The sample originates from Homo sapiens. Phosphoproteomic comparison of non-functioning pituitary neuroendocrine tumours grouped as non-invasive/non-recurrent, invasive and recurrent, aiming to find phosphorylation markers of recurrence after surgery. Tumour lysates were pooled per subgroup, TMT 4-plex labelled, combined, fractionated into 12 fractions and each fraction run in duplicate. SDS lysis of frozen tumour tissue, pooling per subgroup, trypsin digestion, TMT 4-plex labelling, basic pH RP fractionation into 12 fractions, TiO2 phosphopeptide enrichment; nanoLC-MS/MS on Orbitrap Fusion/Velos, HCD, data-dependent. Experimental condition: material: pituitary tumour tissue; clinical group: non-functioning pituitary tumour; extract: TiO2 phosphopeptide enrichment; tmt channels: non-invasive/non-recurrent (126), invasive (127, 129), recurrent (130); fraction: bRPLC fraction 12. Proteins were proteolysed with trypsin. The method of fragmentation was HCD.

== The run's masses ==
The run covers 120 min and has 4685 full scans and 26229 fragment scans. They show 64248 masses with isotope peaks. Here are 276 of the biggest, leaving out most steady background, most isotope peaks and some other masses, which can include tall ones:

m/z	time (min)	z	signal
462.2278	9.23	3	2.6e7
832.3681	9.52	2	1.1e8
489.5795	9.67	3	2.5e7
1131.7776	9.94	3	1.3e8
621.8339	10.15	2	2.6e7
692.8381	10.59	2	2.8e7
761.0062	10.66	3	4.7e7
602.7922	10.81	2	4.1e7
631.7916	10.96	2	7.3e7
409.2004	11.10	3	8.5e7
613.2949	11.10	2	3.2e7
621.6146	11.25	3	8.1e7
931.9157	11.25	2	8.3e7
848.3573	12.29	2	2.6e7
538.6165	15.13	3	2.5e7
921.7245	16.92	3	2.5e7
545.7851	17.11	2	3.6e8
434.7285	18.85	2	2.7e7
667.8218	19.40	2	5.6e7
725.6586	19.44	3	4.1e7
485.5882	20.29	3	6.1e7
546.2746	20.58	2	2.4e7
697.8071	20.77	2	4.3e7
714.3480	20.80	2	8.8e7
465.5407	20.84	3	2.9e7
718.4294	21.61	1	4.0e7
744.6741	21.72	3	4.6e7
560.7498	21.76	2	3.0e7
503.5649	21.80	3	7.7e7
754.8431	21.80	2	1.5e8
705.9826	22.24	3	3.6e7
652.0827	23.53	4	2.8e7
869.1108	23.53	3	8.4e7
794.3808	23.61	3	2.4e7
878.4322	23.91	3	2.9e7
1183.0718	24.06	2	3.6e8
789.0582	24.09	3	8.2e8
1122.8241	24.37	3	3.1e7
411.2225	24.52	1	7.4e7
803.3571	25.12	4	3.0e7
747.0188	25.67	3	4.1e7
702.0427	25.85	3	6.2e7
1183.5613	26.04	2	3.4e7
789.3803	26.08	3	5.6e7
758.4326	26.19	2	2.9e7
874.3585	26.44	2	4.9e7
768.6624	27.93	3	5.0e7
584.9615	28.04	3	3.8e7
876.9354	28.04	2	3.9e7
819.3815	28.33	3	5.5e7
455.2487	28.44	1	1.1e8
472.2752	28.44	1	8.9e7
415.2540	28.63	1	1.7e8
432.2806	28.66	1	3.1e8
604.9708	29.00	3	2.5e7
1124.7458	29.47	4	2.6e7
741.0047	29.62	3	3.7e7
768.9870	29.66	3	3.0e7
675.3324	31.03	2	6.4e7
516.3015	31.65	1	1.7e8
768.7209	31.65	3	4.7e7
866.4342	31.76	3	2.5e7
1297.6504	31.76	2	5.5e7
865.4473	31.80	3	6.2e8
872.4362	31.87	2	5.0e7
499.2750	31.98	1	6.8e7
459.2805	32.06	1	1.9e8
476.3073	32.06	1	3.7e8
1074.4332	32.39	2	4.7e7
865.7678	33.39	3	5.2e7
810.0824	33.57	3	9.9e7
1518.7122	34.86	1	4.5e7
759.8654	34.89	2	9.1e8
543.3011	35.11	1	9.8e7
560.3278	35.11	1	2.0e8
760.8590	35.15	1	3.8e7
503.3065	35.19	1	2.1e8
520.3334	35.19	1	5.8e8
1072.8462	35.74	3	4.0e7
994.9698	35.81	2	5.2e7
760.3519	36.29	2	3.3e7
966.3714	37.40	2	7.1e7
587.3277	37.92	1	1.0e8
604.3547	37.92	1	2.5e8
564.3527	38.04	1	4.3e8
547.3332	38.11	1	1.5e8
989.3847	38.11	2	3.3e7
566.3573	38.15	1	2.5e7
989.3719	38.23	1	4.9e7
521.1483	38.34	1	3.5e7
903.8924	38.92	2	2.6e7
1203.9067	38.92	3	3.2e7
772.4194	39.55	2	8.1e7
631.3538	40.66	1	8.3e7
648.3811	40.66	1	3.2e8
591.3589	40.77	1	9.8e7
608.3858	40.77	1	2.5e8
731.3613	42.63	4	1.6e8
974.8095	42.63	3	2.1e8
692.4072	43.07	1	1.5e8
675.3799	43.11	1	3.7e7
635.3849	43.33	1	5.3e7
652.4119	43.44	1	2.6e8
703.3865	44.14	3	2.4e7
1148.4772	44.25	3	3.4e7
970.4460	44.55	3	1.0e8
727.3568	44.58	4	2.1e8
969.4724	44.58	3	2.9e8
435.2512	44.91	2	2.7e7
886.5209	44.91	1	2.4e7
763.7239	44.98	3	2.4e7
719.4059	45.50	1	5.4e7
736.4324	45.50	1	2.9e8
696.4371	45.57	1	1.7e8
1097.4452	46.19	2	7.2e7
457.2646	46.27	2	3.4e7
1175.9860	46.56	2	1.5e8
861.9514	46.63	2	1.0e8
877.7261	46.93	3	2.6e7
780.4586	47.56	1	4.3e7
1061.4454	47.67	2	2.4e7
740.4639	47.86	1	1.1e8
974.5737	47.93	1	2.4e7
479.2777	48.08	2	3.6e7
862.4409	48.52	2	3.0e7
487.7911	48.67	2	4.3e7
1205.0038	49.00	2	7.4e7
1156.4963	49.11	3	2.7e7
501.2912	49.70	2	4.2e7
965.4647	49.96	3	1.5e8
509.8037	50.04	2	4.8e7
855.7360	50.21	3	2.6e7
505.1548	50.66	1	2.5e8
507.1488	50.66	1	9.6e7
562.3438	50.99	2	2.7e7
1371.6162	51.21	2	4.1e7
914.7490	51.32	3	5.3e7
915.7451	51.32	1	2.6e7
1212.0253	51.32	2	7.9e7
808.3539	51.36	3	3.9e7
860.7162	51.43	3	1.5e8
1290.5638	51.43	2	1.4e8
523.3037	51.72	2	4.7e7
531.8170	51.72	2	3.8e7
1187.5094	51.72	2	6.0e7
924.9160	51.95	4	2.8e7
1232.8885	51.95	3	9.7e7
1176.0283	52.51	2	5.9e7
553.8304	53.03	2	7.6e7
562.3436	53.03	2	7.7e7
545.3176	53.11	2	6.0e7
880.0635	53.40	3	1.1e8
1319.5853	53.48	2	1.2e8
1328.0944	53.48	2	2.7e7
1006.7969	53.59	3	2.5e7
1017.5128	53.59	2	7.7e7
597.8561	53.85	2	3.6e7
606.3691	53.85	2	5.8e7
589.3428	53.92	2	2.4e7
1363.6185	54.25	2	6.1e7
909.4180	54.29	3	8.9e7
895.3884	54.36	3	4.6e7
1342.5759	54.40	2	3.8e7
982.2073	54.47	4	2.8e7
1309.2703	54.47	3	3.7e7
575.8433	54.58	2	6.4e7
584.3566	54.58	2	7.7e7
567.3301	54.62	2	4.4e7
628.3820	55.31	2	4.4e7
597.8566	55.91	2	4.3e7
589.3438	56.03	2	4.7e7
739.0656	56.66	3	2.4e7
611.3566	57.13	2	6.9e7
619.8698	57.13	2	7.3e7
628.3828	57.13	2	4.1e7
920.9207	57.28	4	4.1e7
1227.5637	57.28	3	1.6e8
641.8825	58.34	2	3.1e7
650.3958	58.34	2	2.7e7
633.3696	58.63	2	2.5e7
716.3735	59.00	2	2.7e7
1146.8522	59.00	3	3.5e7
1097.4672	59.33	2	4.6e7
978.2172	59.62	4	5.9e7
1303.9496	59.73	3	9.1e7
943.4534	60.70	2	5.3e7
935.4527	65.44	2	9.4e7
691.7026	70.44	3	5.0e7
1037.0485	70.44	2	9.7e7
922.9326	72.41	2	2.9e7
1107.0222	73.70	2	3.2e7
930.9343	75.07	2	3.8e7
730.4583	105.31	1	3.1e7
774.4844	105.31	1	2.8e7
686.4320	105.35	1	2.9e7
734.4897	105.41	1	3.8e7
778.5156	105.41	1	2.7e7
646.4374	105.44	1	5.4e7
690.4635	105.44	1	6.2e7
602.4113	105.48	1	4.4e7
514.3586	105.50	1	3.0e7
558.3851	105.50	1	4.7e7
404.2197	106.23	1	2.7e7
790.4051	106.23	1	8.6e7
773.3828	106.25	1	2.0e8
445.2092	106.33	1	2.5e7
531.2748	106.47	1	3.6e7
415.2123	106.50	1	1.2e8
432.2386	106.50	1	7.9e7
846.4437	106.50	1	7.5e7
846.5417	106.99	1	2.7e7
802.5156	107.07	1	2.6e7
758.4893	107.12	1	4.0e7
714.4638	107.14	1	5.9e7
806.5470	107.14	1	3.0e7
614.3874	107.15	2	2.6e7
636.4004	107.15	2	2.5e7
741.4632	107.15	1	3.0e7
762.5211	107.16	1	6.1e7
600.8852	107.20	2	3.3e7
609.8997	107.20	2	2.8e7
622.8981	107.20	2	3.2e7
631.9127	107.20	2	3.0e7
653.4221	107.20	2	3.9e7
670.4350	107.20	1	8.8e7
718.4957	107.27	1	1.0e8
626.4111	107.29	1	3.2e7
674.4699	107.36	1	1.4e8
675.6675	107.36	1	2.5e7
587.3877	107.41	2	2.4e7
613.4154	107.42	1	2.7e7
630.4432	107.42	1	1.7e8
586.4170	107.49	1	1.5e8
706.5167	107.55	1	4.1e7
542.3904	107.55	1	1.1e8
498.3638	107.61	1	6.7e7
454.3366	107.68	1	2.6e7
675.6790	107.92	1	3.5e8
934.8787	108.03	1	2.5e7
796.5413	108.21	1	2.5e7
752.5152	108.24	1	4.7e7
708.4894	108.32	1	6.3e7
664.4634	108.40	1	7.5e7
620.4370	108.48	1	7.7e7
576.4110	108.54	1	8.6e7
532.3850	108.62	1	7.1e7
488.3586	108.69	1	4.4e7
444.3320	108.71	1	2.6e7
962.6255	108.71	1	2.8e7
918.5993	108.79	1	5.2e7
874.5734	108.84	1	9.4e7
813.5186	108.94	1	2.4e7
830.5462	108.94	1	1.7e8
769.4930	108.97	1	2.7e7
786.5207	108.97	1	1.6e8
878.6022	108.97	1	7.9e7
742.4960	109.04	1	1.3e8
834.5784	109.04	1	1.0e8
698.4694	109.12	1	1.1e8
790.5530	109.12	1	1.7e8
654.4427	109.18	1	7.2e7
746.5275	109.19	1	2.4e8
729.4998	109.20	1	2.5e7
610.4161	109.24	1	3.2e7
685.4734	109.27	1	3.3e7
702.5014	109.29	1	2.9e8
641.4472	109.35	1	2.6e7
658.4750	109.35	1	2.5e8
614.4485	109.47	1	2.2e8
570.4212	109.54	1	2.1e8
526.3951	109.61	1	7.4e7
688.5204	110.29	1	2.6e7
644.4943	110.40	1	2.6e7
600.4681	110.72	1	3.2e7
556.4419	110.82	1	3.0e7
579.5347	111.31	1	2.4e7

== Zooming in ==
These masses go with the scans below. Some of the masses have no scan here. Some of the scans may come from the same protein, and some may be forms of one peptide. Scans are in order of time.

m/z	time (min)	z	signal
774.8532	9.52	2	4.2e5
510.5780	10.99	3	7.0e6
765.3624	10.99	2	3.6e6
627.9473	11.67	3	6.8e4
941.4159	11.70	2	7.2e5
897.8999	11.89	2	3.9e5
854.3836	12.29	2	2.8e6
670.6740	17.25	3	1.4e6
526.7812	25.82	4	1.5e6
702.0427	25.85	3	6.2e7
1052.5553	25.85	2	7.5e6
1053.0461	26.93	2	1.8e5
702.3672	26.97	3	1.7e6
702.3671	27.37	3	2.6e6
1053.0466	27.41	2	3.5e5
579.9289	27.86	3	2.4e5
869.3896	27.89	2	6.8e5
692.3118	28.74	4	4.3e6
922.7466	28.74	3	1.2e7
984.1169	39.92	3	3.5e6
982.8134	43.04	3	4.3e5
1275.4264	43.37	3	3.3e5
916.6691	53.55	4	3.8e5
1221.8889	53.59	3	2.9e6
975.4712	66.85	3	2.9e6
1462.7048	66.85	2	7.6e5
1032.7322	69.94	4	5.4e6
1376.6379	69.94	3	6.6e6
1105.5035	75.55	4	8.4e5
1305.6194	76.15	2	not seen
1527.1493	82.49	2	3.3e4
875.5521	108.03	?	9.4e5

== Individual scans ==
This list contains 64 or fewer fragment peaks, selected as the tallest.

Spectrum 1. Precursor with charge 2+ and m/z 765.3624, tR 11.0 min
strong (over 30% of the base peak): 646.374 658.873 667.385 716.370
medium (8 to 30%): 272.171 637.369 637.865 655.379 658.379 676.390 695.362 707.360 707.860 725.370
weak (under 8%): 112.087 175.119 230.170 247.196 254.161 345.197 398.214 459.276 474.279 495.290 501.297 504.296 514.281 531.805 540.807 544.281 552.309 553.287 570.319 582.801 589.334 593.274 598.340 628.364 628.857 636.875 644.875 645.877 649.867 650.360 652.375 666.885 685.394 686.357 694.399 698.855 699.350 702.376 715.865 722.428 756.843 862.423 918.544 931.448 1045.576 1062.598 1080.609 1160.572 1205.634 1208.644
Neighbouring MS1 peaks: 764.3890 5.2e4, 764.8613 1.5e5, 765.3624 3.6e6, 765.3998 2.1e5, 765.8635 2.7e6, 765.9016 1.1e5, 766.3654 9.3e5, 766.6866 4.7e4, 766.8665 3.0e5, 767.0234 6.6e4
Peak annotations:
- 112.087: imm R-NH3
- 175.119: y1
- 230.170: intact tag
- 254.161: y2-H2O
- 272.171: y2
- 345.197: b1
- 398.214: y4-H3PO4
- 501.297: b2
- 544.281: y9-H3PO4^2+
- 570.319: b3-H3PO4
- 716.370: p-H3PO4^2+
- 756.843: p-NH3^2+
- 862.423: y7
- 931.448: y8-H3PO4
- 1160.572: b8-H3PO4
Leading candidate: (+229.16)-DRS(+79.97)PIRGS(+79.97)PR
Match confidence: secure

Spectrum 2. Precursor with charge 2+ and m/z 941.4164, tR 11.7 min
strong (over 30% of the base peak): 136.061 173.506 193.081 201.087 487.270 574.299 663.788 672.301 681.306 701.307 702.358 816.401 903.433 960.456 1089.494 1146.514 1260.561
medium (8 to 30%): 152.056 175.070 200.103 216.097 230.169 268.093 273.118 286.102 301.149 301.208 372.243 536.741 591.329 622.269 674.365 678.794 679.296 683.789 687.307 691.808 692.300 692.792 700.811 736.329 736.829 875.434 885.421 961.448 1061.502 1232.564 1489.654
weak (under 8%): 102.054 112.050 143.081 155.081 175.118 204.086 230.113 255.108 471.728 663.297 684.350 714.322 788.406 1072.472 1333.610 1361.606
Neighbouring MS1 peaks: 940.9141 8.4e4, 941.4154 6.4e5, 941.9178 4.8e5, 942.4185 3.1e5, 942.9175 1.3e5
Peak annotations:
- 102.054: imm E
- 143.081: int. AA
- 175.070: y2-H2O
- 193.081: y2
- 200.103: int. GAA
- 201.087: int. AE
- 216.097: int. SQ
- 230.113: int. TGA
- 230.169: intact tag
- 255.108: int. GNT-H2O
- 273.118: int. GNT
- 301.149: int. TGAA
- 301.208: b1
- 372.243: b2
- 487.270: b3
- 574.299: b4
- 622.269: y7
- 674.365: a5
- 684.350: b5-H2O
- 702.358: b5
- 788.406: a6
- 816.401: b6
- 875.434: a7
- 885.421: b7-H2O
- 903.433: b7
- 960.456: b8
- 1061.502: a9
- 1072.472: b9-NH3
- 1089.494: b9
- 1146.514: b10
- 1232.564: a11
- 1260.561: b11
- 1333.610: a12
- 1361.606: b12
- 1489.654: b14
Leading candidate: (+229.16)-AADSQNSGEGNTGAAESS
Match confidence: secure

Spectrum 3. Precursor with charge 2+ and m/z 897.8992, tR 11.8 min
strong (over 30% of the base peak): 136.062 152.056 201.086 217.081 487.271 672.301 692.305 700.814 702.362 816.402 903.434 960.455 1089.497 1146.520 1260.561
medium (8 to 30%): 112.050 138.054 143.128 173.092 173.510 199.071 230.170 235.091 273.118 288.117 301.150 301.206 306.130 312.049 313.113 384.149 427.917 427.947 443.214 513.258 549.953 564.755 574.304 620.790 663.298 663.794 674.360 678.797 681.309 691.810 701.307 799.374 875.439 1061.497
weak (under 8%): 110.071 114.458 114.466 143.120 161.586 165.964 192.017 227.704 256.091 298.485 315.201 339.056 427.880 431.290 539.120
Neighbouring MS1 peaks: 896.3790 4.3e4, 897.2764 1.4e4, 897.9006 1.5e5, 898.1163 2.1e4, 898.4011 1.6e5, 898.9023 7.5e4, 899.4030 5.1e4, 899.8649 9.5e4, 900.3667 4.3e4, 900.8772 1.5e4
Compared with scan 2, this peptide measures about 87.03 Da lighter. Recurring here: scan 2's b4, b5, b6, b7, b8, b9, b10 and b11.
Peak annotations:
- 173.092: int. AE-CO
- 201.086: int. AE
- 217.081: y2-H2O
- 230.170: intact tag
- 235.091: y2
- 273.118: int. GNT
- 288.117: y3-H2O
- 301.150: int. TGAA
- 301.206: b1
- 306.130: y3
- 487.271: b3
- 574.304: b4
- 702.362: b5
- 799.374: b6-NH3
- 816.402: b6
- 875.439: a7
- 903.434: b7
- 960.455: b8
- 1061.497: a9
- 1089.497: b9
- 1146.520: b10
- 1260.561: b11
Leading candidate: (+229.16)-AADSQNSGEGNTGAAES
Match confidence: secure

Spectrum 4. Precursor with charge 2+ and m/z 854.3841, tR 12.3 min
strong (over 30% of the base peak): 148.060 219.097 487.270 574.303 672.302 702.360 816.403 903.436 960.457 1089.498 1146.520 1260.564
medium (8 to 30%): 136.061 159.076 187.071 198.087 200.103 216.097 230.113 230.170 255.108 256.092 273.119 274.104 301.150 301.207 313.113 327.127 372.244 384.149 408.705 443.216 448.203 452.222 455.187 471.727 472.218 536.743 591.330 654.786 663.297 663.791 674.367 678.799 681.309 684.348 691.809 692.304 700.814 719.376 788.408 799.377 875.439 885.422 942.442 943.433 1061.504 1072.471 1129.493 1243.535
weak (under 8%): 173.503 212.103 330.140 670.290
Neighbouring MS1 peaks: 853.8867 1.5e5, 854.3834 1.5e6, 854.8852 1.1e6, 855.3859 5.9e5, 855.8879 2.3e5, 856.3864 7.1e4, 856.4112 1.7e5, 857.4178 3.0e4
Against scan 3, the neutral mass is about 87.03 Da lighter. The peaks in common include scan 3's b4, b5, b6, b7, b8, b9, b10 and b11. Moved by the same mass: scan 3's y2 to 148.060 (y1 here), y3 to 219.097 (y2 here).
Peak annotations:
- 148.060: y1
- 159.076: int. TG
- 187.071: int. AD
- 198.087: int. SQ-H2O
- 200.103: int. GAA
- 212.103: int. TGA-H2O
- 216.097: int. SQ
- 219.097: y2
- 230.113: int. TGA
- 230.170: intact tag
- 255.108: int. GNT-H2O
- 256.092: int. ADS-H2O
- 273.119: int. GNT
- 274.104: int. ADS
- 301.150: int. TGAA
- 301.207: b1
- 330.140: int. SQN
- 372.244: b2
- 448.203: y5
- 487.270: b3
- 574.303: b4
- 674.367: a5
- 684.348: b5-H2O
- 702.360: b5
- 788.408: a6
- 799.377: b6-NH3
- 816.403: b6
- 875.439: a7
- 885.422: b7-H2O
- 903.436: b7
- 942.442: b8-H2O
- 943.433: b8-NH3
- 960.457: b8
- 1061.504: a9
- 1072.471: b9-NH3
- 1089.498: b9
- 1129.493: b10-NH3
- 1146.520: b10
- 1243.535: b11-NH3
- 1260.564: b11
Leading candidate: (+229.16)-AADSQNSGEGNTGAAE
Match confidence: secure

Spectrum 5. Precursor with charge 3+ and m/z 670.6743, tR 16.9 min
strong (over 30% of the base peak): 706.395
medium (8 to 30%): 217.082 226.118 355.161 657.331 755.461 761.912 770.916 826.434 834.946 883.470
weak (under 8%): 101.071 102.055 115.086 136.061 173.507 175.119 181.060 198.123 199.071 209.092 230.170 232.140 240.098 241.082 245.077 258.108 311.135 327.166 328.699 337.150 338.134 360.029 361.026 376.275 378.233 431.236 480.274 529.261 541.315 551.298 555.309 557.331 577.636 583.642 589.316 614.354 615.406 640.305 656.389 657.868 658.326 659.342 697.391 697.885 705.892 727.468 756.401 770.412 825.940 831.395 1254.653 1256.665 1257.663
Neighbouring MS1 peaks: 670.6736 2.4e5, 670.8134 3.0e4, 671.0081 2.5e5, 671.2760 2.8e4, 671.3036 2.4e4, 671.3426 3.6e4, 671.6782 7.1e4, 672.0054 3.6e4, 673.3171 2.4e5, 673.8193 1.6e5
Peak annotations:
- 101.071: imm Q
- 102.055: imm E
- 175.119: y1
- 198.123: int. PQ-CO
- 217.082: a2
- 226.118: int. PQ
- 230.170: intact tag
- 240.098: int. QE-H2O
- 245.077: b2
- 258.108: int. QE
- 337.150: int. EPQ-H2O
- 355.161: int. EPQ
- 431.236: y3
- 557.331: y7^2+
- 589.316: y13^3+
- 614.354: y8^2+
- 640.305: y5-NH3
- 656.389: int. PSNK(+229.16)
- 657.331: y5
- 657.868: y9^2+
- 697.391: y10-H2O^2+
- 697.885: y10-NH3^2+
- 706.395: y10^2+
- 755.461: int. PSNK(+229.16)V
- 756.401: y6
- 761.912: y11-H2O^2+
- 770.916: y11^2+
- 825.940: y12-H2O^2+
- 826.434: y12-NH3^2+
- 834.946: y12^2+
- 883.470: y13^2+
Leading candidate: DEPQEPSNK(+229.16)VPEQQR
Match confidence: secure

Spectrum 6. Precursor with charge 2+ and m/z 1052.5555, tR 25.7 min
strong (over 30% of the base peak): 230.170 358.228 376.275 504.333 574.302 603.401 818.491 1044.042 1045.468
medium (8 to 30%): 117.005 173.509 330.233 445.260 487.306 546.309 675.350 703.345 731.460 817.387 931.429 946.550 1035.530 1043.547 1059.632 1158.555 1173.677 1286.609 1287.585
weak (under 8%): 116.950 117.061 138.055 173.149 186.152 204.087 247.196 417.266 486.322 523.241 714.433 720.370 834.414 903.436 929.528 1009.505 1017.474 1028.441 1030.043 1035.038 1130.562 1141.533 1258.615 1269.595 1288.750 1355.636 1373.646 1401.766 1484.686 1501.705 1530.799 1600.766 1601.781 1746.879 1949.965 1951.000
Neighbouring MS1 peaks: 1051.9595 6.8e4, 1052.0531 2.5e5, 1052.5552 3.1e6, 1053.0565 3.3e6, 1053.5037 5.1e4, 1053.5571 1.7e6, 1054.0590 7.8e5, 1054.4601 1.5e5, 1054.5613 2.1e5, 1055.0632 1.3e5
Peak annotations:
- 230.170: intact tag
- 330.233: a1
- 358.228: b1
- 376.275: y1
- 417.266: a2
- 445.260: b2
- 486.322: y2-H2O
- 487.306: y2-NH3
- 504.333: y2
- 546.309: a3
- 574.302: b3
- 603.401: y3
- 675.350: a4
- 703.345: b4
- 714.433: y4-NH3
- 731.460: y4
- 817.387: b5
- 818.491: y5
- 903.436: a6
- 929.528: y6-NH3
- 931.429: b6
- 946.550: y6
- 1017.474: a7
- 1028.441: b7-NH3
- 1043.547: p-H2O^2+
- 1044.042: p-NH3^2+
- 1045.468: b7
- 1059.632: y7
- 1130.562: a8
- 1141.533: b8-NH3
- 1158.555: b8
- 1173.677: y8
- 1258.615: a9
- 1269.595: b9-NH3
- 1286.609: b9
- 1355.636: b10-H2O
- 1373.646: b10
- 1401.766: y10
- 1484.686: b11-NH3
- 1501.705: b11
- 1530.799: y11
- 1600.766: b12
- 1601.781: b12 iso1
- 1746.879: y13
Leading candidate: (+229.16)-QSEENNNLQSQVQK(+229.16)
Match confidence: secure

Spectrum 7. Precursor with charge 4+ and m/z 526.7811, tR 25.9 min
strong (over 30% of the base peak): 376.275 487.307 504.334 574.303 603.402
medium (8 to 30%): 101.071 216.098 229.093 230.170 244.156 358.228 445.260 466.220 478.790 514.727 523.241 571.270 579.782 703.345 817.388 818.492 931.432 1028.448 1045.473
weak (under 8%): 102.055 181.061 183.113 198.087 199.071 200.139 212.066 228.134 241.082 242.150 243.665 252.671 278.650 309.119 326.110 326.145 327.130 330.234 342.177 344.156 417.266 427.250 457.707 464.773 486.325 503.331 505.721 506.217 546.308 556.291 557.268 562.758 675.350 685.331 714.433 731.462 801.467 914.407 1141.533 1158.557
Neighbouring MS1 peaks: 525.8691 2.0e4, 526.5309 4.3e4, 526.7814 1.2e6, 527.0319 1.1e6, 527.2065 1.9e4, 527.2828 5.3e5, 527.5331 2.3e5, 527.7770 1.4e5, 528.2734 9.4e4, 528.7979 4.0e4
The same neutral mass as scan 6, in a different charge state and at about the same time. Shared peaks include that scan's b6, b7, b8, y1, y2, y3, y4 and y5.
Peak annotations:
- 101.071: imm Q
- 102.055: imm E
- 198.087: int. QS-H2O
- 200.139: int. NL-CO
- 216.098: int. QS
- 228.134: int. NL
- 229.093: int. NN
- 230.170: intact tag
- 242.150: int. LQ
- 244.156: y2-NH3^2+
- 252.671: y2^2+
- 326.145: int. QSQ-H2O
- 330.234: a1
- 342.177: int. NNL
- 344.156: int. QSQ
- 358.228: b1
- 376.275: y1
- 417.266: a2
- 427.250: b2-H2O
- 445.260: b2
- 464.773: y6-H2O^2+
- 486.325: y2-H2O
- 487.307: y2-NH3
- 504.334: y2
- 546.308: a3
- 556.291: b3-H2O
- 574.303: b3
- 603.402: y3
- 675.350: a4
- 685.331: b4-H2O
- 703.345: b4
- 714.433: y4-NH3
- 731.462: y4
- 801.467: y5-NH3
- 817.388: b5
- 818.492: y5
- 914.407: b6-NH3
- 931.432: b6
- 1028.448: b7-NH3
- 1045.473: b7
- 1141.533: b8-NH3
- 1158.557: b8
Leading candidate: (+229.16)-QSEENNNLQSQVQK(+229.16)
Match confidence: secure

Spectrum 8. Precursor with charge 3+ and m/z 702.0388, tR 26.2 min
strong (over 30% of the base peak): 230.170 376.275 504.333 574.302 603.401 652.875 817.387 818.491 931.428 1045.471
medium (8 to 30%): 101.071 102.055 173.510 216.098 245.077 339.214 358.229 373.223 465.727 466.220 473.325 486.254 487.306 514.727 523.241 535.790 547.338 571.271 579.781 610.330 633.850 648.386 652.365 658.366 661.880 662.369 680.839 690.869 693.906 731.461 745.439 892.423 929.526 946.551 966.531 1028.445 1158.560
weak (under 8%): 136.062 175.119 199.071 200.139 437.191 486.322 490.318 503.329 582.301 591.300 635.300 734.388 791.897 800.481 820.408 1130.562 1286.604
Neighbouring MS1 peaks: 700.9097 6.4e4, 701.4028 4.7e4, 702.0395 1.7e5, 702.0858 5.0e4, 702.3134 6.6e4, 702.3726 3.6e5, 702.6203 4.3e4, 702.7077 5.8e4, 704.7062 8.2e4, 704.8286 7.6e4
The same neutral mass as scan 7, at another charge and at about the same time. Recurring here: scan 7's b6, b7, b8, y1, y2, y3, y4 and y5.
Peak annotations:
- 101.071: imm Q
- 102.055: imm E
- 216.098: int. QS
- 230.170: intact tag
- 358.229: b1
- 376.275: y1
- 486.322: y2-H2O
- 487.306: y2-NH3
- 504.333: y2
- 574.302: b3
- 603.401: y3
- 731.461: y4
- 800.481: y5-H2O
- 817.387: b5
- 818.491: y5
- 929.526: y6-NH3
- 931.428: b6
- 946.551: y6
- 1028.445: b7-NH3
- 1045.471: b7
- 1130.562: a8
- 1158.560: b8
- 1286.604: b9
Leading candidate: (+229.16)-QSEENNNLQSQVQK(+229.16)
Match confidence: secure

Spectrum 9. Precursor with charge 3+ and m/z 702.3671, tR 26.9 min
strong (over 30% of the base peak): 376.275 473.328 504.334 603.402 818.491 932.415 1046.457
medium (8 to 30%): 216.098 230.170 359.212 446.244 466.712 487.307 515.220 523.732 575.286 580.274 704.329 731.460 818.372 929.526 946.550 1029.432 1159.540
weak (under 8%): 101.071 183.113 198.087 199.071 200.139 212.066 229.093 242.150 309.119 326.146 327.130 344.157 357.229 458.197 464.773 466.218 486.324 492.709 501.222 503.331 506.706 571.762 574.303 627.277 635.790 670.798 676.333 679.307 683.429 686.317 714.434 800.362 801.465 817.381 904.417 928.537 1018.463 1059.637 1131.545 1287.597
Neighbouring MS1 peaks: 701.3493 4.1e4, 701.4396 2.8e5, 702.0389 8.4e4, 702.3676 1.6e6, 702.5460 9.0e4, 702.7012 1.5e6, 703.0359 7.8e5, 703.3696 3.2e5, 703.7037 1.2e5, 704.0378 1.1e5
Against scan 6, this peptide measures about 0.98 Da heavier. Recurring here: that scan's y1, y2, y3, y4, y5, y6 and y7. Shifted by that mass: scan 6's b1 to 359.212, b2 to 446.244, b3 to 575.286, b4 to 704.329, b5 to 818.372.
Peak annotations:
- 101.071: imm Q
- 198.087: int. QS-H2O
- 216.098: int. QS
- 229.093: int. NN
- 230.170: intact tag
- 242.150: int. LQ
- 326.146: int. QSQ-H2O
- 344.157: int. QSQ
- 359.212: b1
- 376.275: y1
- 446.244: b2
- 464.773: y6-H2O^2+
- 486.324: y2-H2O
- 487.307: y2-NH3
- 504.334: y2
- 575.286: b3
- 603.402: y3
- 676.333: a4
- 686.317: b4-H2O
- 704.329: b4
- 714.434: y4-NH3
- 731.460: y4
- 800.362: b5-H2O
- 801.465: y5-NH3
- 818.372: b5
- 818.491: y5
- 904.417: a6
- 928.537: y6-H2O
- 929.526: y6-NH3
- 932.415: b6
- 946.550: y6
- 1018.463: a7
- 1029.432: b7-NH3
- 1046.457: b7
- 1059.637: y7
- 1131.545: a8
- 1159.540: b8
- 1287.597: b9
Leading candidate: (+229.16)-Q(+0.98)SEENNNLQSQVQK(+229.16)
Match confidence: secure

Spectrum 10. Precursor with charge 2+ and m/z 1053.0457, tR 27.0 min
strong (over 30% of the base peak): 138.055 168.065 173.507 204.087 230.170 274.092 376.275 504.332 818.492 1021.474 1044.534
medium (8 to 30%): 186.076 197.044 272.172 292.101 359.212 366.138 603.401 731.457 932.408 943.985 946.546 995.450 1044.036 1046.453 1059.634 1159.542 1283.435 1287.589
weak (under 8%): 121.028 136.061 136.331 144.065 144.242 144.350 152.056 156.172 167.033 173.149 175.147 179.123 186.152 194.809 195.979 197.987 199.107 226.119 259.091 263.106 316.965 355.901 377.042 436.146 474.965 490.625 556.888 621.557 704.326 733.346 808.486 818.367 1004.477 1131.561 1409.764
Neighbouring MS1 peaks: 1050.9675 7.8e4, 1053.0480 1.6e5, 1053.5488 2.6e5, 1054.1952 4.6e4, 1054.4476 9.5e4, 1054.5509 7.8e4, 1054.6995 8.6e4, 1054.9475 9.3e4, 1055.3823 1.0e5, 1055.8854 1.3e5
The same neutral mass as scan 9, in a different charge state and at about the same time. The peaks in common include that scan's b9, y1, y2, y3, y4, y5, y6 and y7.
Peak annotations:
- 230.170: intact tag
- 359.212: b1
- 376.275: y1
- 504.332: y2
- 603.401: y3
- 704.326: b4
- 731.457: y4
- 818.367: b5
- 818.492: y5
- 932.408: b6
- 946.546: y6
- 1044.036: p-H2O^2+
- 1044.534: p-NH3^2+
- 1046.453: b7
- 1059.634: y7
- 1159.542: b8
- 1287.589: b9
Leading candidate: (+229.16)-Q(+0.98)SEENNNLQSQVQK(+229.16)
Match confidence: secure

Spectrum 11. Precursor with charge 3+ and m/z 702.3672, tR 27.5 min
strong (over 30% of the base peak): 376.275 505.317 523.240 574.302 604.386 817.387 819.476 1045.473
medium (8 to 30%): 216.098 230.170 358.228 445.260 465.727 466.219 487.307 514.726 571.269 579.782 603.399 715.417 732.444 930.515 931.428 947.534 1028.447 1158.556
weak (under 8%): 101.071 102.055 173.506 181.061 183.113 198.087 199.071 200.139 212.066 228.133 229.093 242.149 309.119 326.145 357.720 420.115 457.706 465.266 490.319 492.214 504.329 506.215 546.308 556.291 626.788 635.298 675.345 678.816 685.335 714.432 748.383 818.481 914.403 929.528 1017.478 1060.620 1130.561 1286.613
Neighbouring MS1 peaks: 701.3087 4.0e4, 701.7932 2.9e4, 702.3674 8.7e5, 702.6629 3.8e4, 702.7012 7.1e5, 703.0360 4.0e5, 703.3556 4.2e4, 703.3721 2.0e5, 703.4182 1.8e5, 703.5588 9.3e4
Compared with scan 6, the neutral mass is about 0.98 Da heavier. Recurring here: scan 6's b2, b3, b5, b6, b7, b8, b9 and y1. Moved by the same mass: scan 6's y2 to 505.317, y3 to 604.386, y4 to 732.444, y5 to 819.476, y6 to 947.534.
Peak annotations:
- 101.071: imm Q
- 102.055: imm E
- 198.087: int. QS-H2O
- 200.139: int. NL-CO
- 216.098: int. QS
- 228.133: int. NL
- 229.093: int. NN
- 230.170: intact tag
- 242.149: int. LQ
- 358.228: b1
- 376.275: y1
- 445.260: b2
- 465.266: y6-H2O^2+
- 487.307: y2-H2O
- 505.317: y2
- 546.308: a3
- 556.291: b3-H2O
- 574.302: b3
- 604.386: y3
- 685.335: b4-H2O
- 714.432: y4-H2O
- 715.417: y4-NH3
- 732.444: y4
- 817.387: b5
- 819.476: y5
- 914.403: b6-NH3
- 929.528: y6-H2O
- 930.515: y6-NH3
- 931.428: b6
- 947.534: y6
- 1017.478: a7
- 1028.447: b7-NH3
- 1045.473: b7
- 1060.620: y7
- 1130.561: a8
- 1158.556: b8
- 1286.613: b9
Leading candidate: (+229.16)-QSEENNNLQSQVQ(+0.98)K(+229.16)
Match confidence: secure

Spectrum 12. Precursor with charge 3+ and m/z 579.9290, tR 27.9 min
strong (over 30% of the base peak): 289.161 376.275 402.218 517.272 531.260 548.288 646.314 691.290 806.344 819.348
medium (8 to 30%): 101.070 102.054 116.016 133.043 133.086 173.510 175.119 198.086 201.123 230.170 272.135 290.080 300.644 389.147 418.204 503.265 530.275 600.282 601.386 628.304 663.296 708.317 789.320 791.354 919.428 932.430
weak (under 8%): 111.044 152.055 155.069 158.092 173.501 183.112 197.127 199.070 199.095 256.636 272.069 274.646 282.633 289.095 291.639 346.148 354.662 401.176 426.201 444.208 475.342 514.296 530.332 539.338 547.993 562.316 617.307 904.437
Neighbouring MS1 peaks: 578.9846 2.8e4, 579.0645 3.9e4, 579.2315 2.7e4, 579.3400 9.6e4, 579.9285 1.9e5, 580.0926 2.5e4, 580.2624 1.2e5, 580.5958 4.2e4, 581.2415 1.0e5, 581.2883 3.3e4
Peak annotations:
- 101.070: imm Q
- 102.054: imm E
- 133.043: imm C(cam)
- 158.092: y1-NH3
- 175.119: y1
- 230.170: intact tag
- 272.069: int. EC(+57.02)-H2O
- 272.135: y2-NH3
- 289.095: int. C(+57.02)Q
- 289.161: y2
- 290.080: int. EC(+57.02)
- 389.147: int. C(+57.02)EV
- 401.176: y3-NH3
- 402.218: b2
- 418.204: y3
- 503.265: a3
- 517.272: y4
- 531.260: b3
- 628.304: y5-H2O
- 646.314: y5
- 663.296: a4
- 691.290: b4
- 789.320: y6-NH3
- 791.354: a5
- 806.344: y6
- 819.348: b5
- 904.437: a6
- 919.428: y7
- 932.430: b6
Leading candidate: (+229.16)-GDEC(+57.02)QLC(+57.02)EVENR
Match confidence: secure

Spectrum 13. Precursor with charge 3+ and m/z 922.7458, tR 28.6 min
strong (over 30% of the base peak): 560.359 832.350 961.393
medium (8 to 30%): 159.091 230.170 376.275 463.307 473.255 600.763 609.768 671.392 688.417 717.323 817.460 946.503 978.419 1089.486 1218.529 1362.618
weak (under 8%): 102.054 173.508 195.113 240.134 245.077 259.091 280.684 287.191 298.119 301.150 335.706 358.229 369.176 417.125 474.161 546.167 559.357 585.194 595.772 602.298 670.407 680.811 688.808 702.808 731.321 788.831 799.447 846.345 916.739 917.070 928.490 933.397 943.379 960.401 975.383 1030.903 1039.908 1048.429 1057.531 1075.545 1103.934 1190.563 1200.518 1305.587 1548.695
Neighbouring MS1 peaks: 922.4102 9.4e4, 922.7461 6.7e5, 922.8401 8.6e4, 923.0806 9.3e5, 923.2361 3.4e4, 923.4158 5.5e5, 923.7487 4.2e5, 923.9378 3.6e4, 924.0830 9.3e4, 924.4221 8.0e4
Peak annotations:
- 102.054: imm E
- 159.091: imm W
- 230.170: intact tag
- 245.077: int. DE
- 259.091: int. EE
- 280.684: y3^2+
- 335.706: y4-H2O^2+
- 376.275: y1
- 417.125: int. GDDE
- 463.307: y2
- 474.161: int. WGDD
- 560.359: y3
- 600.763: b9-H2O^2+
- 609.768: b9^2+
- 670.407: y4-H2O
- 671.392: y4-NH3
- 688.417: y4
- 702.808: b10^2+
- 731.321: b11^2+
- 788.831: b12^2+
- 799.447: y5-H2O
- 817.460: y5
- 846.345: b13^2+
- 916.739: p-H2O^3+
- 917.070: p-NH3^3+
- 928.490: y6-H2O
- 946.503: y6
- 975.383: b15^2+
- 1030.903: b16-H2O^2+
- 1039.908: b16^2+
- 1057.531: y7-H2O
- 1075.545: y7
- 1089.486: b8
- 1103.934: b17^2+
- 1190.563: y8
- 1200.518: b9-H2O
- 1218.529: b9
- 1305.587: y9
- 1362.618: y10
- 1548.695: y11
Leading candidate: GADEDDEK(+229.16)EWGDDEEEQPSK(+229.16)
Match confidence: secure

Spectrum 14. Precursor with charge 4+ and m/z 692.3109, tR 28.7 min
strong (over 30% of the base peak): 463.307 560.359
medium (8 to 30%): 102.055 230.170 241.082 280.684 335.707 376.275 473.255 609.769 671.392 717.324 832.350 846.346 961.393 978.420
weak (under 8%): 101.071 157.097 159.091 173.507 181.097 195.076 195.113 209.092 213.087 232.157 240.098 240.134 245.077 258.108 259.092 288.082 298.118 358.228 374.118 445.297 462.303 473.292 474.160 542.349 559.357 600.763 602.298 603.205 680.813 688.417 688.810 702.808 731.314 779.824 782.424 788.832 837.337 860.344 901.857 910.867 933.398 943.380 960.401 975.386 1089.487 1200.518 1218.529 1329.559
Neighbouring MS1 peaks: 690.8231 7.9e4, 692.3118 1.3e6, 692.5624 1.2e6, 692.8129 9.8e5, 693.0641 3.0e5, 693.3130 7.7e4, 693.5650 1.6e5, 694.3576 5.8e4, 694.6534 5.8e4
The same neutral mass as scan 13, in a different charge state and at about the same time. Recurring here: that scan's b12^2+, b13^2+, b15^2+, y1, y2, y3, y3^2+ and y4.
Peak annotations:
- 101.071: a2
- 102.055: imm E
- 159.091: imm W
- 230.170: intact tag
- 232.157: y2^2+
- 240.098: int. EQ-H2O
- 241.082: int. EE-H2O
- 245.077: int. DE
- 258.108: int. EQ
- 259.092: int. EE
- 280.684: y3^2+
- 288.082: int. GDD
- 335.707: y4-H2O^2+
- 374.118: int. DEE
- 376.275: y1
- 445.297: y2-H2O
- 463.307: y2
- 474.160: int. WGDD
- 542.349: y3-H2O
- 560.359: y3
- 600.763: b9-H2O^2+
- 609.769: b9^2+
- 671.392: y4-NH3
- 688.417: y4
- 702.808: b10^2+
- 731.314: b11^2+
- 779.824: b12-H2O^2+
- 788.832: b12^2+
- 837.337: b13-H2O^2+
- 846.346: b13^2+
- 901.857: b14-H2O^2+
- 910.867: b14^2+
- 975.386: b15^2+
- 1089.487: b8
- 1200.518: b9-H2O
- 1218.529: b9
Leading candidate: GADEDDEK(+229.16)EWGDDEEEQPSK(+229.16)
Match confidence: secure

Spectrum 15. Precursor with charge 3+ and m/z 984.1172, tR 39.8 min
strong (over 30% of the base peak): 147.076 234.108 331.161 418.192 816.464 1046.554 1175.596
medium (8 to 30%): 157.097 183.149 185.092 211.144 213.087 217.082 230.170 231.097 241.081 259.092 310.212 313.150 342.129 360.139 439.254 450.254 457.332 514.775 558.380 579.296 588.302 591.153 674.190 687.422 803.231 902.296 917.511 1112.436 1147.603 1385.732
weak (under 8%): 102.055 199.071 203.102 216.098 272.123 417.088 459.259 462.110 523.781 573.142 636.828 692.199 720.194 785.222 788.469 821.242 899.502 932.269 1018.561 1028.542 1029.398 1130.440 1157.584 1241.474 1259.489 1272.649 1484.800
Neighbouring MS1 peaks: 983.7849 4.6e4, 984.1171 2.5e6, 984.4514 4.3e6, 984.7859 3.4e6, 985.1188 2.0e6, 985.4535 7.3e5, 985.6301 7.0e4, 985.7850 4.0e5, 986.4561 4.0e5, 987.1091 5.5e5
Peak annotations:
- 102.055: imm E
- 230.170: intact tag
- 1385.732: b13
- 1484.800: b14
Leading candidate: (+229.16)-GGGGSALVRGSPC(+57.02)VESC(+57.02)WAPAPGS(+79.97)PAR as its M+1 isotope
Match confidence: outside chance
Next best: (+229.16)-DNNGGC(+57.02)EQVC(+57.02)VLSHRTDNDGLGFR as its M+1 isotope - outside chance; (+229.16)-GGGGSALVRGSPC(+57.02)VES(+79.97)C(+57.02)WAPAPGSPAR as its M+1 isotope - outside chance

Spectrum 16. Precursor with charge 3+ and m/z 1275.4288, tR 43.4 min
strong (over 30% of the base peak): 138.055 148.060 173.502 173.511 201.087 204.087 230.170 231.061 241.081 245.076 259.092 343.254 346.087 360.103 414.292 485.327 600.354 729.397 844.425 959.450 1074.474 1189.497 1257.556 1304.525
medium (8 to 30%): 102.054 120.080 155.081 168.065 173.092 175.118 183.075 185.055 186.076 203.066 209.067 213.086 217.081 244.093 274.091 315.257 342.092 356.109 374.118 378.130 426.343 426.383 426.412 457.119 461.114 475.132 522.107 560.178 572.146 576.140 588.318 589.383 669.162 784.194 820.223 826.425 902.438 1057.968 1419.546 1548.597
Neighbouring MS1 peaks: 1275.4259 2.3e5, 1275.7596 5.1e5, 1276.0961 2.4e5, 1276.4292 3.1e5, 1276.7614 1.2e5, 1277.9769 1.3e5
Peak annotations:
- 102.054: imm E
- 120.080: imm F
- 148.060: y1
- 173.092: int. EA-CO
- 183.075: int. EA-H2O
- 201.087: int. EA
- 203.066: int. DD-CO
- 217.081: int. DE-CO
- 230.170: intact tag
- 231.061: int. DD
- 245.076: int. DE
- 259.092: y2-H2O
- 315.257: a1
- 342.092: int. DED-H2O
- 343.254: b1
- 346.087: int. DDD
- 356.109: int. DEE-H2O
- 360.103: int. DED
- 374.118: int. DEE
- 378.130: int. DDF
- 414.292: b2
- 461.114: int. DDDD
- 475.132: int. DEDD
- 485.327: b3
- 600.354: b4
- 729.397: b5
- 844.425: b6
- 959.450: b7
- 1074.474: b8
- 1189.497: b9
- 1304.525: b10
- 1419.546: b11
- 1548.597: b12
Leading candidate: (+229.16)-LAADEDDDDDDEEDDDEDDDDDDFDDEEAEE
Match confidence: probable

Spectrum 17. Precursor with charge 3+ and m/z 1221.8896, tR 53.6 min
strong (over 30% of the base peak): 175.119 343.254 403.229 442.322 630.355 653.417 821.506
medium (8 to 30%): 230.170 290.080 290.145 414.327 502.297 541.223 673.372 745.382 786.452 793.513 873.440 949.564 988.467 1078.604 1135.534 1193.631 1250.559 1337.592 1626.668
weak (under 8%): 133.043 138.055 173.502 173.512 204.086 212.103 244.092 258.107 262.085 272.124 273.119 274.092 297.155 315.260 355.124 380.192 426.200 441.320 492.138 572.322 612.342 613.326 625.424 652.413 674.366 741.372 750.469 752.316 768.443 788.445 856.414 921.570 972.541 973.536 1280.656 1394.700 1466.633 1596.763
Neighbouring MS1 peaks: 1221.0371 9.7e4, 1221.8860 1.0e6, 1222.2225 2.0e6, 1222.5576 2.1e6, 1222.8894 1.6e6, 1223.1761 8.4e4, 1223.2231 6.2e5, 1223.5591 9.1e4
Peak annotations:
- 133.043: imm C(cam)
- 175.119: y1
- 212.103: int. PN
- 230.170: intact tag
- 244.092: int. DQ
- 258.107: int. QE
- 262.085: int. C(+57.02)E-CO
- 272.124: int. DGV
- 273.119: y2-NH3
- 290.080: int. C(+57.02)E
- 290.145: y2
- 297.155: int. PAQ
- 315.260: a1
- 343.254: b1
- 380.192: int. PNPA
- 403.229: y3
- 414.327: a2
- 426.200: int. PAQE
- 442.322: b2
- 492.138: int. C(+57.02)ESD
- 502.297: y4
- 541.223: int. PAQED
- 612.342: y5-H2O
- 613.326: y5-NH3
- 625.424: a4
- 630.355: y5
- 653.417: b4
- 745.382: y6
- 750.469: b5
- 793.513: a6
- 821.506: b6
- 856.414: y7-NH3
- 873.440: y7
- 921.570: a7
- 949.564: b7
- 988.467: y8
- 1078.604: b8
- 1135.534: y9
- 1193.631: b9
- 1250.559: y10
- 1280.656: b10
- 1337.592: y11
- 1394.700: b11
- 1466.633: y12
- 1596.763: b13
- 1626.668: y13
Leading candidate: (+229.16)-LVPNPAQEDSNSDGVGDIC(+57.02)ESDFDQDQVIDR
Match confidence: secure

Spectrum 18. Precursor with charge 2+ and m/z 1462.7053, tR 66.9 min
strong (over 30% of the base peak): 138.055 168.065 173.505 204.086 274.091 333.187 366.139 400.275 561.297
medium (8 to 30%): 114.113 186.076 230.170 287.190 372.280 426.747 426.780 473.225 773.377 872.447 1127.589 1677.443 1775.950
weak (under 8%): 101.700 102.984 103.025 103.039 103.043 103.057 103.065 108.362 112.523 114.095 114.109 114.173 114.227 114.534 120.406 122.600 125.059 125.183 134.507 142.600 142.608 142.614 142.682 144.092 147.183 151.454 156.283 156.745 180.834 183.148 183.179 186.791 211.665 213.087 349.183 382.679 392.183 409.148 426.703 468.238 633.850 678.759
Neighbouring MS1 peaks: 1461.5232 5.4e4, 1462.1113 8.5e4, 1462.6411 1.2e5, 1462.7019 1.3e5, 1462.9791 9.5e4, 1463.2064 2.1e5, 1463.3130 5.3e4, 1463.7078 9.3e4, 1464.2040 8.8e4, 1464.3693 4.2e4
Peak annotations:
- 230.170: intact tag
- 287.190: b1
- 333.187: y3
- 372.280: a2
- 392.183: int. YEV
- 400.275: b2
- 561.297: y5
- 773.377: y7
- 872.447: y8
- 1127.589: b9
Leading candidate: (+229.16)-GLPSNNSLDFLDEEYEVPDLDGTR
Match confidence: probable

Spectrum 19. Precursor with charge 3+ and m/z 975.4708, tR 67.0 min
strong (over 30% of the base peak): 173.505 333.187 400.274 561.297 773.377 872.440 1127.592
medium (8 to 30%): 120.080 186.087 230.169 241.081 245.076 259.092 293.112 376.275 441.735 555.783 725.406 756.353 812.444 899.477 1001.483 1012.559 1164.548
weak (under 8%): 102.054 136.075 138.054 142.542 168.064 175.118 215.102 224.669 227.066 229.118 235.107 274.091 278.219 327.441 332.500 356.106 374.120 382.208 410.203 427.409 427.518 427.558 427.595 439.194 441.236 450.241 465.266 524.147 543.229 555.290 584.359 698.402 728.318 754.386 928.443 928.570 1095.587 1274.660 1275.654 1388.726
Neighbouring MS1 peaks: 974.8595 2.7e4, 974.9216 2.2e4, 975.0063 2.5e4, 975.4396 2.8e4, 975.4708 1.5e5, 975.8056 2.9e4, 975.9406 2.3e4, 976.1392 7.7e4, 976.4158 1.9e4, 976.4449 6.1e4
Same neutral mass as scan 18, at another charge and at about the same time. Recurring here: scan 18's b2, b9, y3, y5, y7 and y8.
Peak annotations:
- 102.054: imm E
- 120.080: imm F
- 136.075: imm Y
- 175.118: y1
- 227.066: int. DE-H2O
- 229.118: int. LD
- 230.169: intact tag
- 241.081: int. EE-H2O
- 245.076: int. DE
- 259.092: int. EE
- 293.112: int. EY
- 333.187: y3
- 356.106: int. DEE-H2O
- 374.120: int. DEE
- 400.274: b2
- 561.297: y5
- 584.359: b4
- 698.402: b5
- 756.353: y7-NH3
- 773.377: y7
- 812.444: b6
- 872.440: y8
- 899.477: b7
- 1001.483: y9
- 1012.559: b8
- 1127.592: b9
- 1164.548: y10
- 1274.660: b10
- 1275.654: b10 iso1
Leading candidate: (+229.16)-GLPSNNSLDFLDEEYEVPDLDGTR
Match confidence: secure

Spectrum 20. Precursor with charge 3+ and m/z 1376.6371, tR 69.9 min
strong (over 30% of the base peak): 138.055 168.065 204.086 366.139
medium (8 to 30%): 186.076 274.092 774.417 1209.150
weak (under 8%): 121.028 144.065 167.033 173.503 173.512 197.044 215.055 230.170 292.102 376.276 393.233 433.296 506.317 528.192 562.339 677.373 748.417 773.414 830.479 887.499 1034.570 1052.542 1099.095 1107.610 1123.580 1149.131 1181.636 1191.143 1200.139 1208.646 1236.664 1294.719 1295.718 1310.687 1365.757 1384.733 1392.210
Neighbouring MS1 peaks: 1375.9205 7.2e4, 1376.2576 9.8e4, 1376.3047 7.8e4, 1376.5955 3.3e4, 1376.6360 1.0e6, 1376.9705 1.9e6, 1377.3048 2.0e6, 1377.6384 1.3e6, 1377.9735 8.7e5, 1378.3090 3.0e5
Peak annotations:
- 138.055: oxonium HexNAc fragment
- 144.065: oxonium HexNAc fragment
- 168.065: oxonium HexNAc-2H2O
- 186.076: oxonium HexNAc-H2O
- 204.086: oxonium HexNAc
- 230.170: intact tag
- 274.092: oxonium NeuAc-H2O
- 292.102: oxonium NeuAc
- 366.139: oxonium HexHexNAc
- 376.276: y1
- 393.233: b1
- 433.296: y2
- 506.317: b2
- 528.192: oxonium Hex2HexNAc
- 562.339: y3
- 677.373: b4
- 748.417: b5
- 774.417: y5
- 887.499: y6
- 1034.570: y7
- 1107.610: Y0^2+
- 1181.636: y8
- 1209.150: Y1^2+
- 1294.719: y9
- 1295.718: y9 iso1
- 1310.687: b10-NH3
- 1365.757: y10
Leading candidate: (+229.16)-YLGN(+1913.68)ATAIFFLPDEGK(+229.16)
Match confidence: probable

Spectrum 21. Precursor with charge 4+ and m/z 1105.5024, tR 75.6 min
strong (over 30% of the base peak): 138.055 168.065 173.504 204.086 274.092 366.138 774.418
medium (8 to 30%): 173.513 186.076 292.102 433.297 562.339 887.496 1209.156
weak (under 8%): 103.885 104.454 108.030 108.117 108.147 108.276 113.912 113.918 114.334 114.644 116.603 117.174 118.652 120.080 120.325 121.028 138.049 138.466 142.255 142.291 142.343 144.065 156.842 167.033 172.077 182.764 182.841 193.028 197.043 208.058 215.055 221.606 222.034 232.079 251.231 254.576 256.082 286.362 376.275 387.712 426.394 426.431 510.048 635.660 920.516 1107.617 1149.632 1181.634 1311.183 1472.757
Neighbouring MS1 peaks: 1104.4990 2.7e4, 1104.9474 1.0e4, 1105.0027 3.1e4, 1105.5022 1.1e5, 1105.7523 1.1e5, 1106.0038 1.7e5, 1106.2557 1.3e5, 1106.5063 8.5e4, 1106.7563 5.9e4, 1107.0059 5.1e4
Peak annotations:
- 120.080: imm F
- 138.055: oxonium HexNAc fragment
- 144.065: oxonium HexNAc fragment
- 168.065: oxonium HexNAc-2H2O
- 186.076: oxonium HexNAc-H2O
- 204.086: oxonium HexNAc
- 274.092: oxonium NeuAc-H2O
- 292.102: oxonium NeuAc
- 366.138: oxonium HexHexNAc
- 376.275: y1
- 387.712: y5^2+
- 433.297: y2
- 562.339: y3
- 774.418: y5
- 887.496: y6
- 1107.617: Y0^2+
- 1181.634: y8
- 1209.156: Y1^2+
- 1472.757: Y4^2+
Leading candidate: (+229.16)-YLGN(+2204.77)ATAIFFLPDEGK(+229.16)
Match confidence: probable

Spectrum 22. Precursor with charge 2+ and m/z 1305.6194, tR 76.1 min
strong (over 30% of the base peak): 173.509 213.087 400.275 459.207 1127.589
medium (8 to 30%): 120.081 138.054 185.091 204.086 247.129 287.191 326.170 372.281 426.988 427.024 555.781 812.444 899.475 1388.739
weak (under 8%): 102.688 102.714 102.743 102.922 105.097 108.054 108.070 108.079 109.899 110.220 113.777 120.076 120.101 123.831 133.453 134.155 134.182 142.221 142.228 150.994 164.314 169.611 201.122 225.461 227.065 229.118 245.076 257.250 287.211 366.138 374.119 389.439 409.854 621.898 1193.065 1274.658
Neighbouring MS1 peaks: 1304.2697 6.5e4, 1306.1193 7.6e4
Against scan 19, the neutral mass is about 314.17 Da lighter. Recurring here: scan 19's b2, b6, b7, b9 and b10. Shifted by that mass: scan 19's y5 to 247.129 (y2 here), y7 to 459.207 (y4 here).
Peak annotations:
- 120.081: imm F
- 229.118: y2-H2O
- 247.129: y2
- 287.191: b1
- 326.170: int. EVP
- 372.281: a2
- 374.119: int. DEE
- 400.275: b2
- 459.207: y4
- 812.444: b6
- 899.475: b7
- 1127.589: b9
- 1274.658: b10
Leading candidate: (+229.16)-GLPSNNSLDFLDEEYEVPDLD
Match confidence: probable

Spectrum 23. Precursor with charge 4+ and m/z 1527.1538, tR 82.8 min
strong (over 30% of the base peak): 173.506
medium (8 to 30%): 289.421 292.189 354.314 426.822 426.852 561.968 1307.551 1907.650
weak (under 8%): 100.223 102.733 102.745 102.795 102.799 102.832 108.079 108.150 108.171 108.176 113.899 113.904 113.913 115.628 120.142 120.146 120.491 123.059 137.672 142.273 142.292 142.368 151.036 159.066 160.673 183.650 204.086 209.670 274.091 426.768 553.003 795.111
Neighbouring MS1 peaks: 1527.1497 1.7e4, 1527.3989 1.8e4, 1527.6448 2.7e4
Peak annotations: nothing assigned
Leading candidate: no reliable match

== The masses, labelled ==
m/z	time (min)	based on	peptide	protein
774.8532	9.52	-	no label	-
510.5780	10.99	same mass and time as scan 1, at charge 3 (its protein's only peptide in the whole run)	(+229.16)-DRS(+79.97)PIRGS(+79.97)PR	NCOA5 (rests on one peptide)
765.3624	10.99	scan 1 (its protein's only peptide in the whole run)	(+229.16)-DRS(+79.97)PIRGS(+79.97)PR	NCOA5 (rests on one peptide)
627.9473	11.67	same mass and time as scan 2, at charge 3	(+229.16)-AADSQNSGEGNTGAAESS	TPR
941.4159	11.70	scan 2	(+229.16)-AADSQNSGEGNTGAAESS	TPR
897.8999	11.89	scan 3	(+229.16)-AADSQNSGEGNTGAAES	TPR
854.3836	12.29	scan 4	(+229.16)-AADSQNSGEGNTGAAE	TPR
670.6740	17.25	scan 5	DEPQEPSNK(+229.16)VPEQQR	TPR
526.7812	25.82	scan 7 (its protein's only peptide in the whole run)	(+229.16)-QSEENNNLQSQVQK(+229.16)	PEG10 (or a close relative) (rests on one peptide)
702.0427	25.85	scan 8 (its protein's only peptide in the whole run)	(+229.16)-QSEENNNLQSQVQK(+229.16)	PEG10 (or a close relative) (rests on one peptide)
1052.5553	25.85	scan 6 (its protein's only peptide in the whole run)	(+229.16)-QSEENNNLQSQVQK(+229.16)	PEG10 (or a close relative) (rests on one peptide)
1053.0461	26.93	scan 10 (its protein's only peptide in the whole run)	(+229.16)-Q(+0.98)SEENNNLQSQVQK(+229.16)	PEG10 (or a close relative) (rests on one peptide)
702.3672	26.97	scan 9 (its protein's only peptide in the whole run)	(+229.16)-Q(+0.98)SEENNNLQSQVQK(+229.16)	PEG10 (or a close relative) (rests on one peptide)
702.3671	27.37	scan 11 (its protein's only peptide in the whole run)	(+229.16)-QSEENNNLQSQVQ(+0.98)K(+229.16)	PEG10 (or a close relative) (rests on one peptide)
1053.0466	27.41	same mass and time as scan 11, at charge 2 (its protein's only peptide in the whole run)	(+229.16)-QSEENNNLQSQVQ(+0.98)K(+229.16)	PEG10 (or a close relative) (rests on one peptide)
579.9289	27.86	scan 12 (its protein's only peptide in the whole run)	(+229.16)-GDEC(+57.02)QLC(+57.02)EVENR	ATRN (rests on one peptide)
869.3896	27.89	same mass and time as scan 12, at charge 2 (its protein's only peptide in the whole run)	(+229.16)-GDEC(+57.02)QLC(+57.02)EVENR	ATRN (rests on one peptide)
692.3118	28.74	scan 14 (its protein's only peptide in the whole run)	GADEDDEK(+229.16)EWGDDEEEQPSK(+229.16)	SART3 (rests on one peptide)
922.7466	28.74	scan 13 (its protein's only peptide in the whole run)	GADEDDEK(+229.16)EWGDDEEEQPSK(+229.16)	SART3 (rests on one peptide)
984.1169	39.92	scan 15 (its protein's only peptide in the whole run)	(+229.16)-GGGGSALVRGSPC(+57.02)VESC(+57.02)WAPAPGS(+79.97)PAR as its M+1 isotope (only a guess)	CAMKK2, if the peptide is right (rests on one peptide)
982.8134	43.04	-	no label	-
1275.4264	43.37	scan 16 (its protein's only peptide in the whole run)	(+229.16)-LAADEDDDDDDEEDDDEDDDDDDFDDEEAEE	NPM1 (rests on one peptide)
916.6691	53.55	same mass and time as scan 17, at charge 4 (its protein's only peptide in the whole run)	(+229.16)-LVPNPAQEDSNSDGVGDIC(+57.02)ESDFDQDQVIDR	THBS4 (rests on one peptide)
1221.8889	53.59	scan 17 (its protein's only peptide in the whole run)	(+229.16)-LVPNPAQEDSNSDGVGDIC(+57.02)ESDFDQDQVIDR	THBS4 (rests on one peptide)
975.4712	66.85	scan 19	(+229.16)-GLPSNNSLDFLDEEYEVPDLDGTR	PDE2A
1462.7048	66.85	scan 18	(+229.16)-GLPSNNSLDFLDEEYEVPDLDGTR	PDE2A
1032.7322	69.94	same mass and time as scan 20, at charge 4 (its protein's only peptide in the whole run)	(+229.16)-YLGN(+1913.68)ATAIFFLPDEGK(+229.16)	SERPINA1 (rests on one peptide)
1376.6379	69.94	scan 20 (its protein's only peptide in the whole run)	(+229.16)-YLGN(+1913.68)ATAIFFLPDEGK(+229.16)	SERPINA1 (rests on one peptide)
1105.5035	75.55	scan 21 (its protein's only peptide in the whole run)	(+229.16)-YLGN(+2204.77)ATAIFFLPDEGK(+229.16)	SERPINA1 (rests on one peptide)
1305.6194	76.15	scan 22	(+229.16)-GLPSNNSLDFLDEEYEVPDLD	PDE2A
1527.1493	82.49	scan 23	no label	-
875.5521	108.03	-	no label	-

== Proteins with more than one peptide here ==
- Scans 2, 3, 4 and 5: 4 peptides of Nucleoprotein TPR (TPR, P12270). These scans cover residues 1629-1643 and 2031-2048 of its 2363 residues.
- Scans 18, 19 and 22: 2 peptides of cGMP-dependent 3',5'-cyclic phosphodiesterase (PDE2A, O00408). These scans cover residues 906-929 of its 941 residues.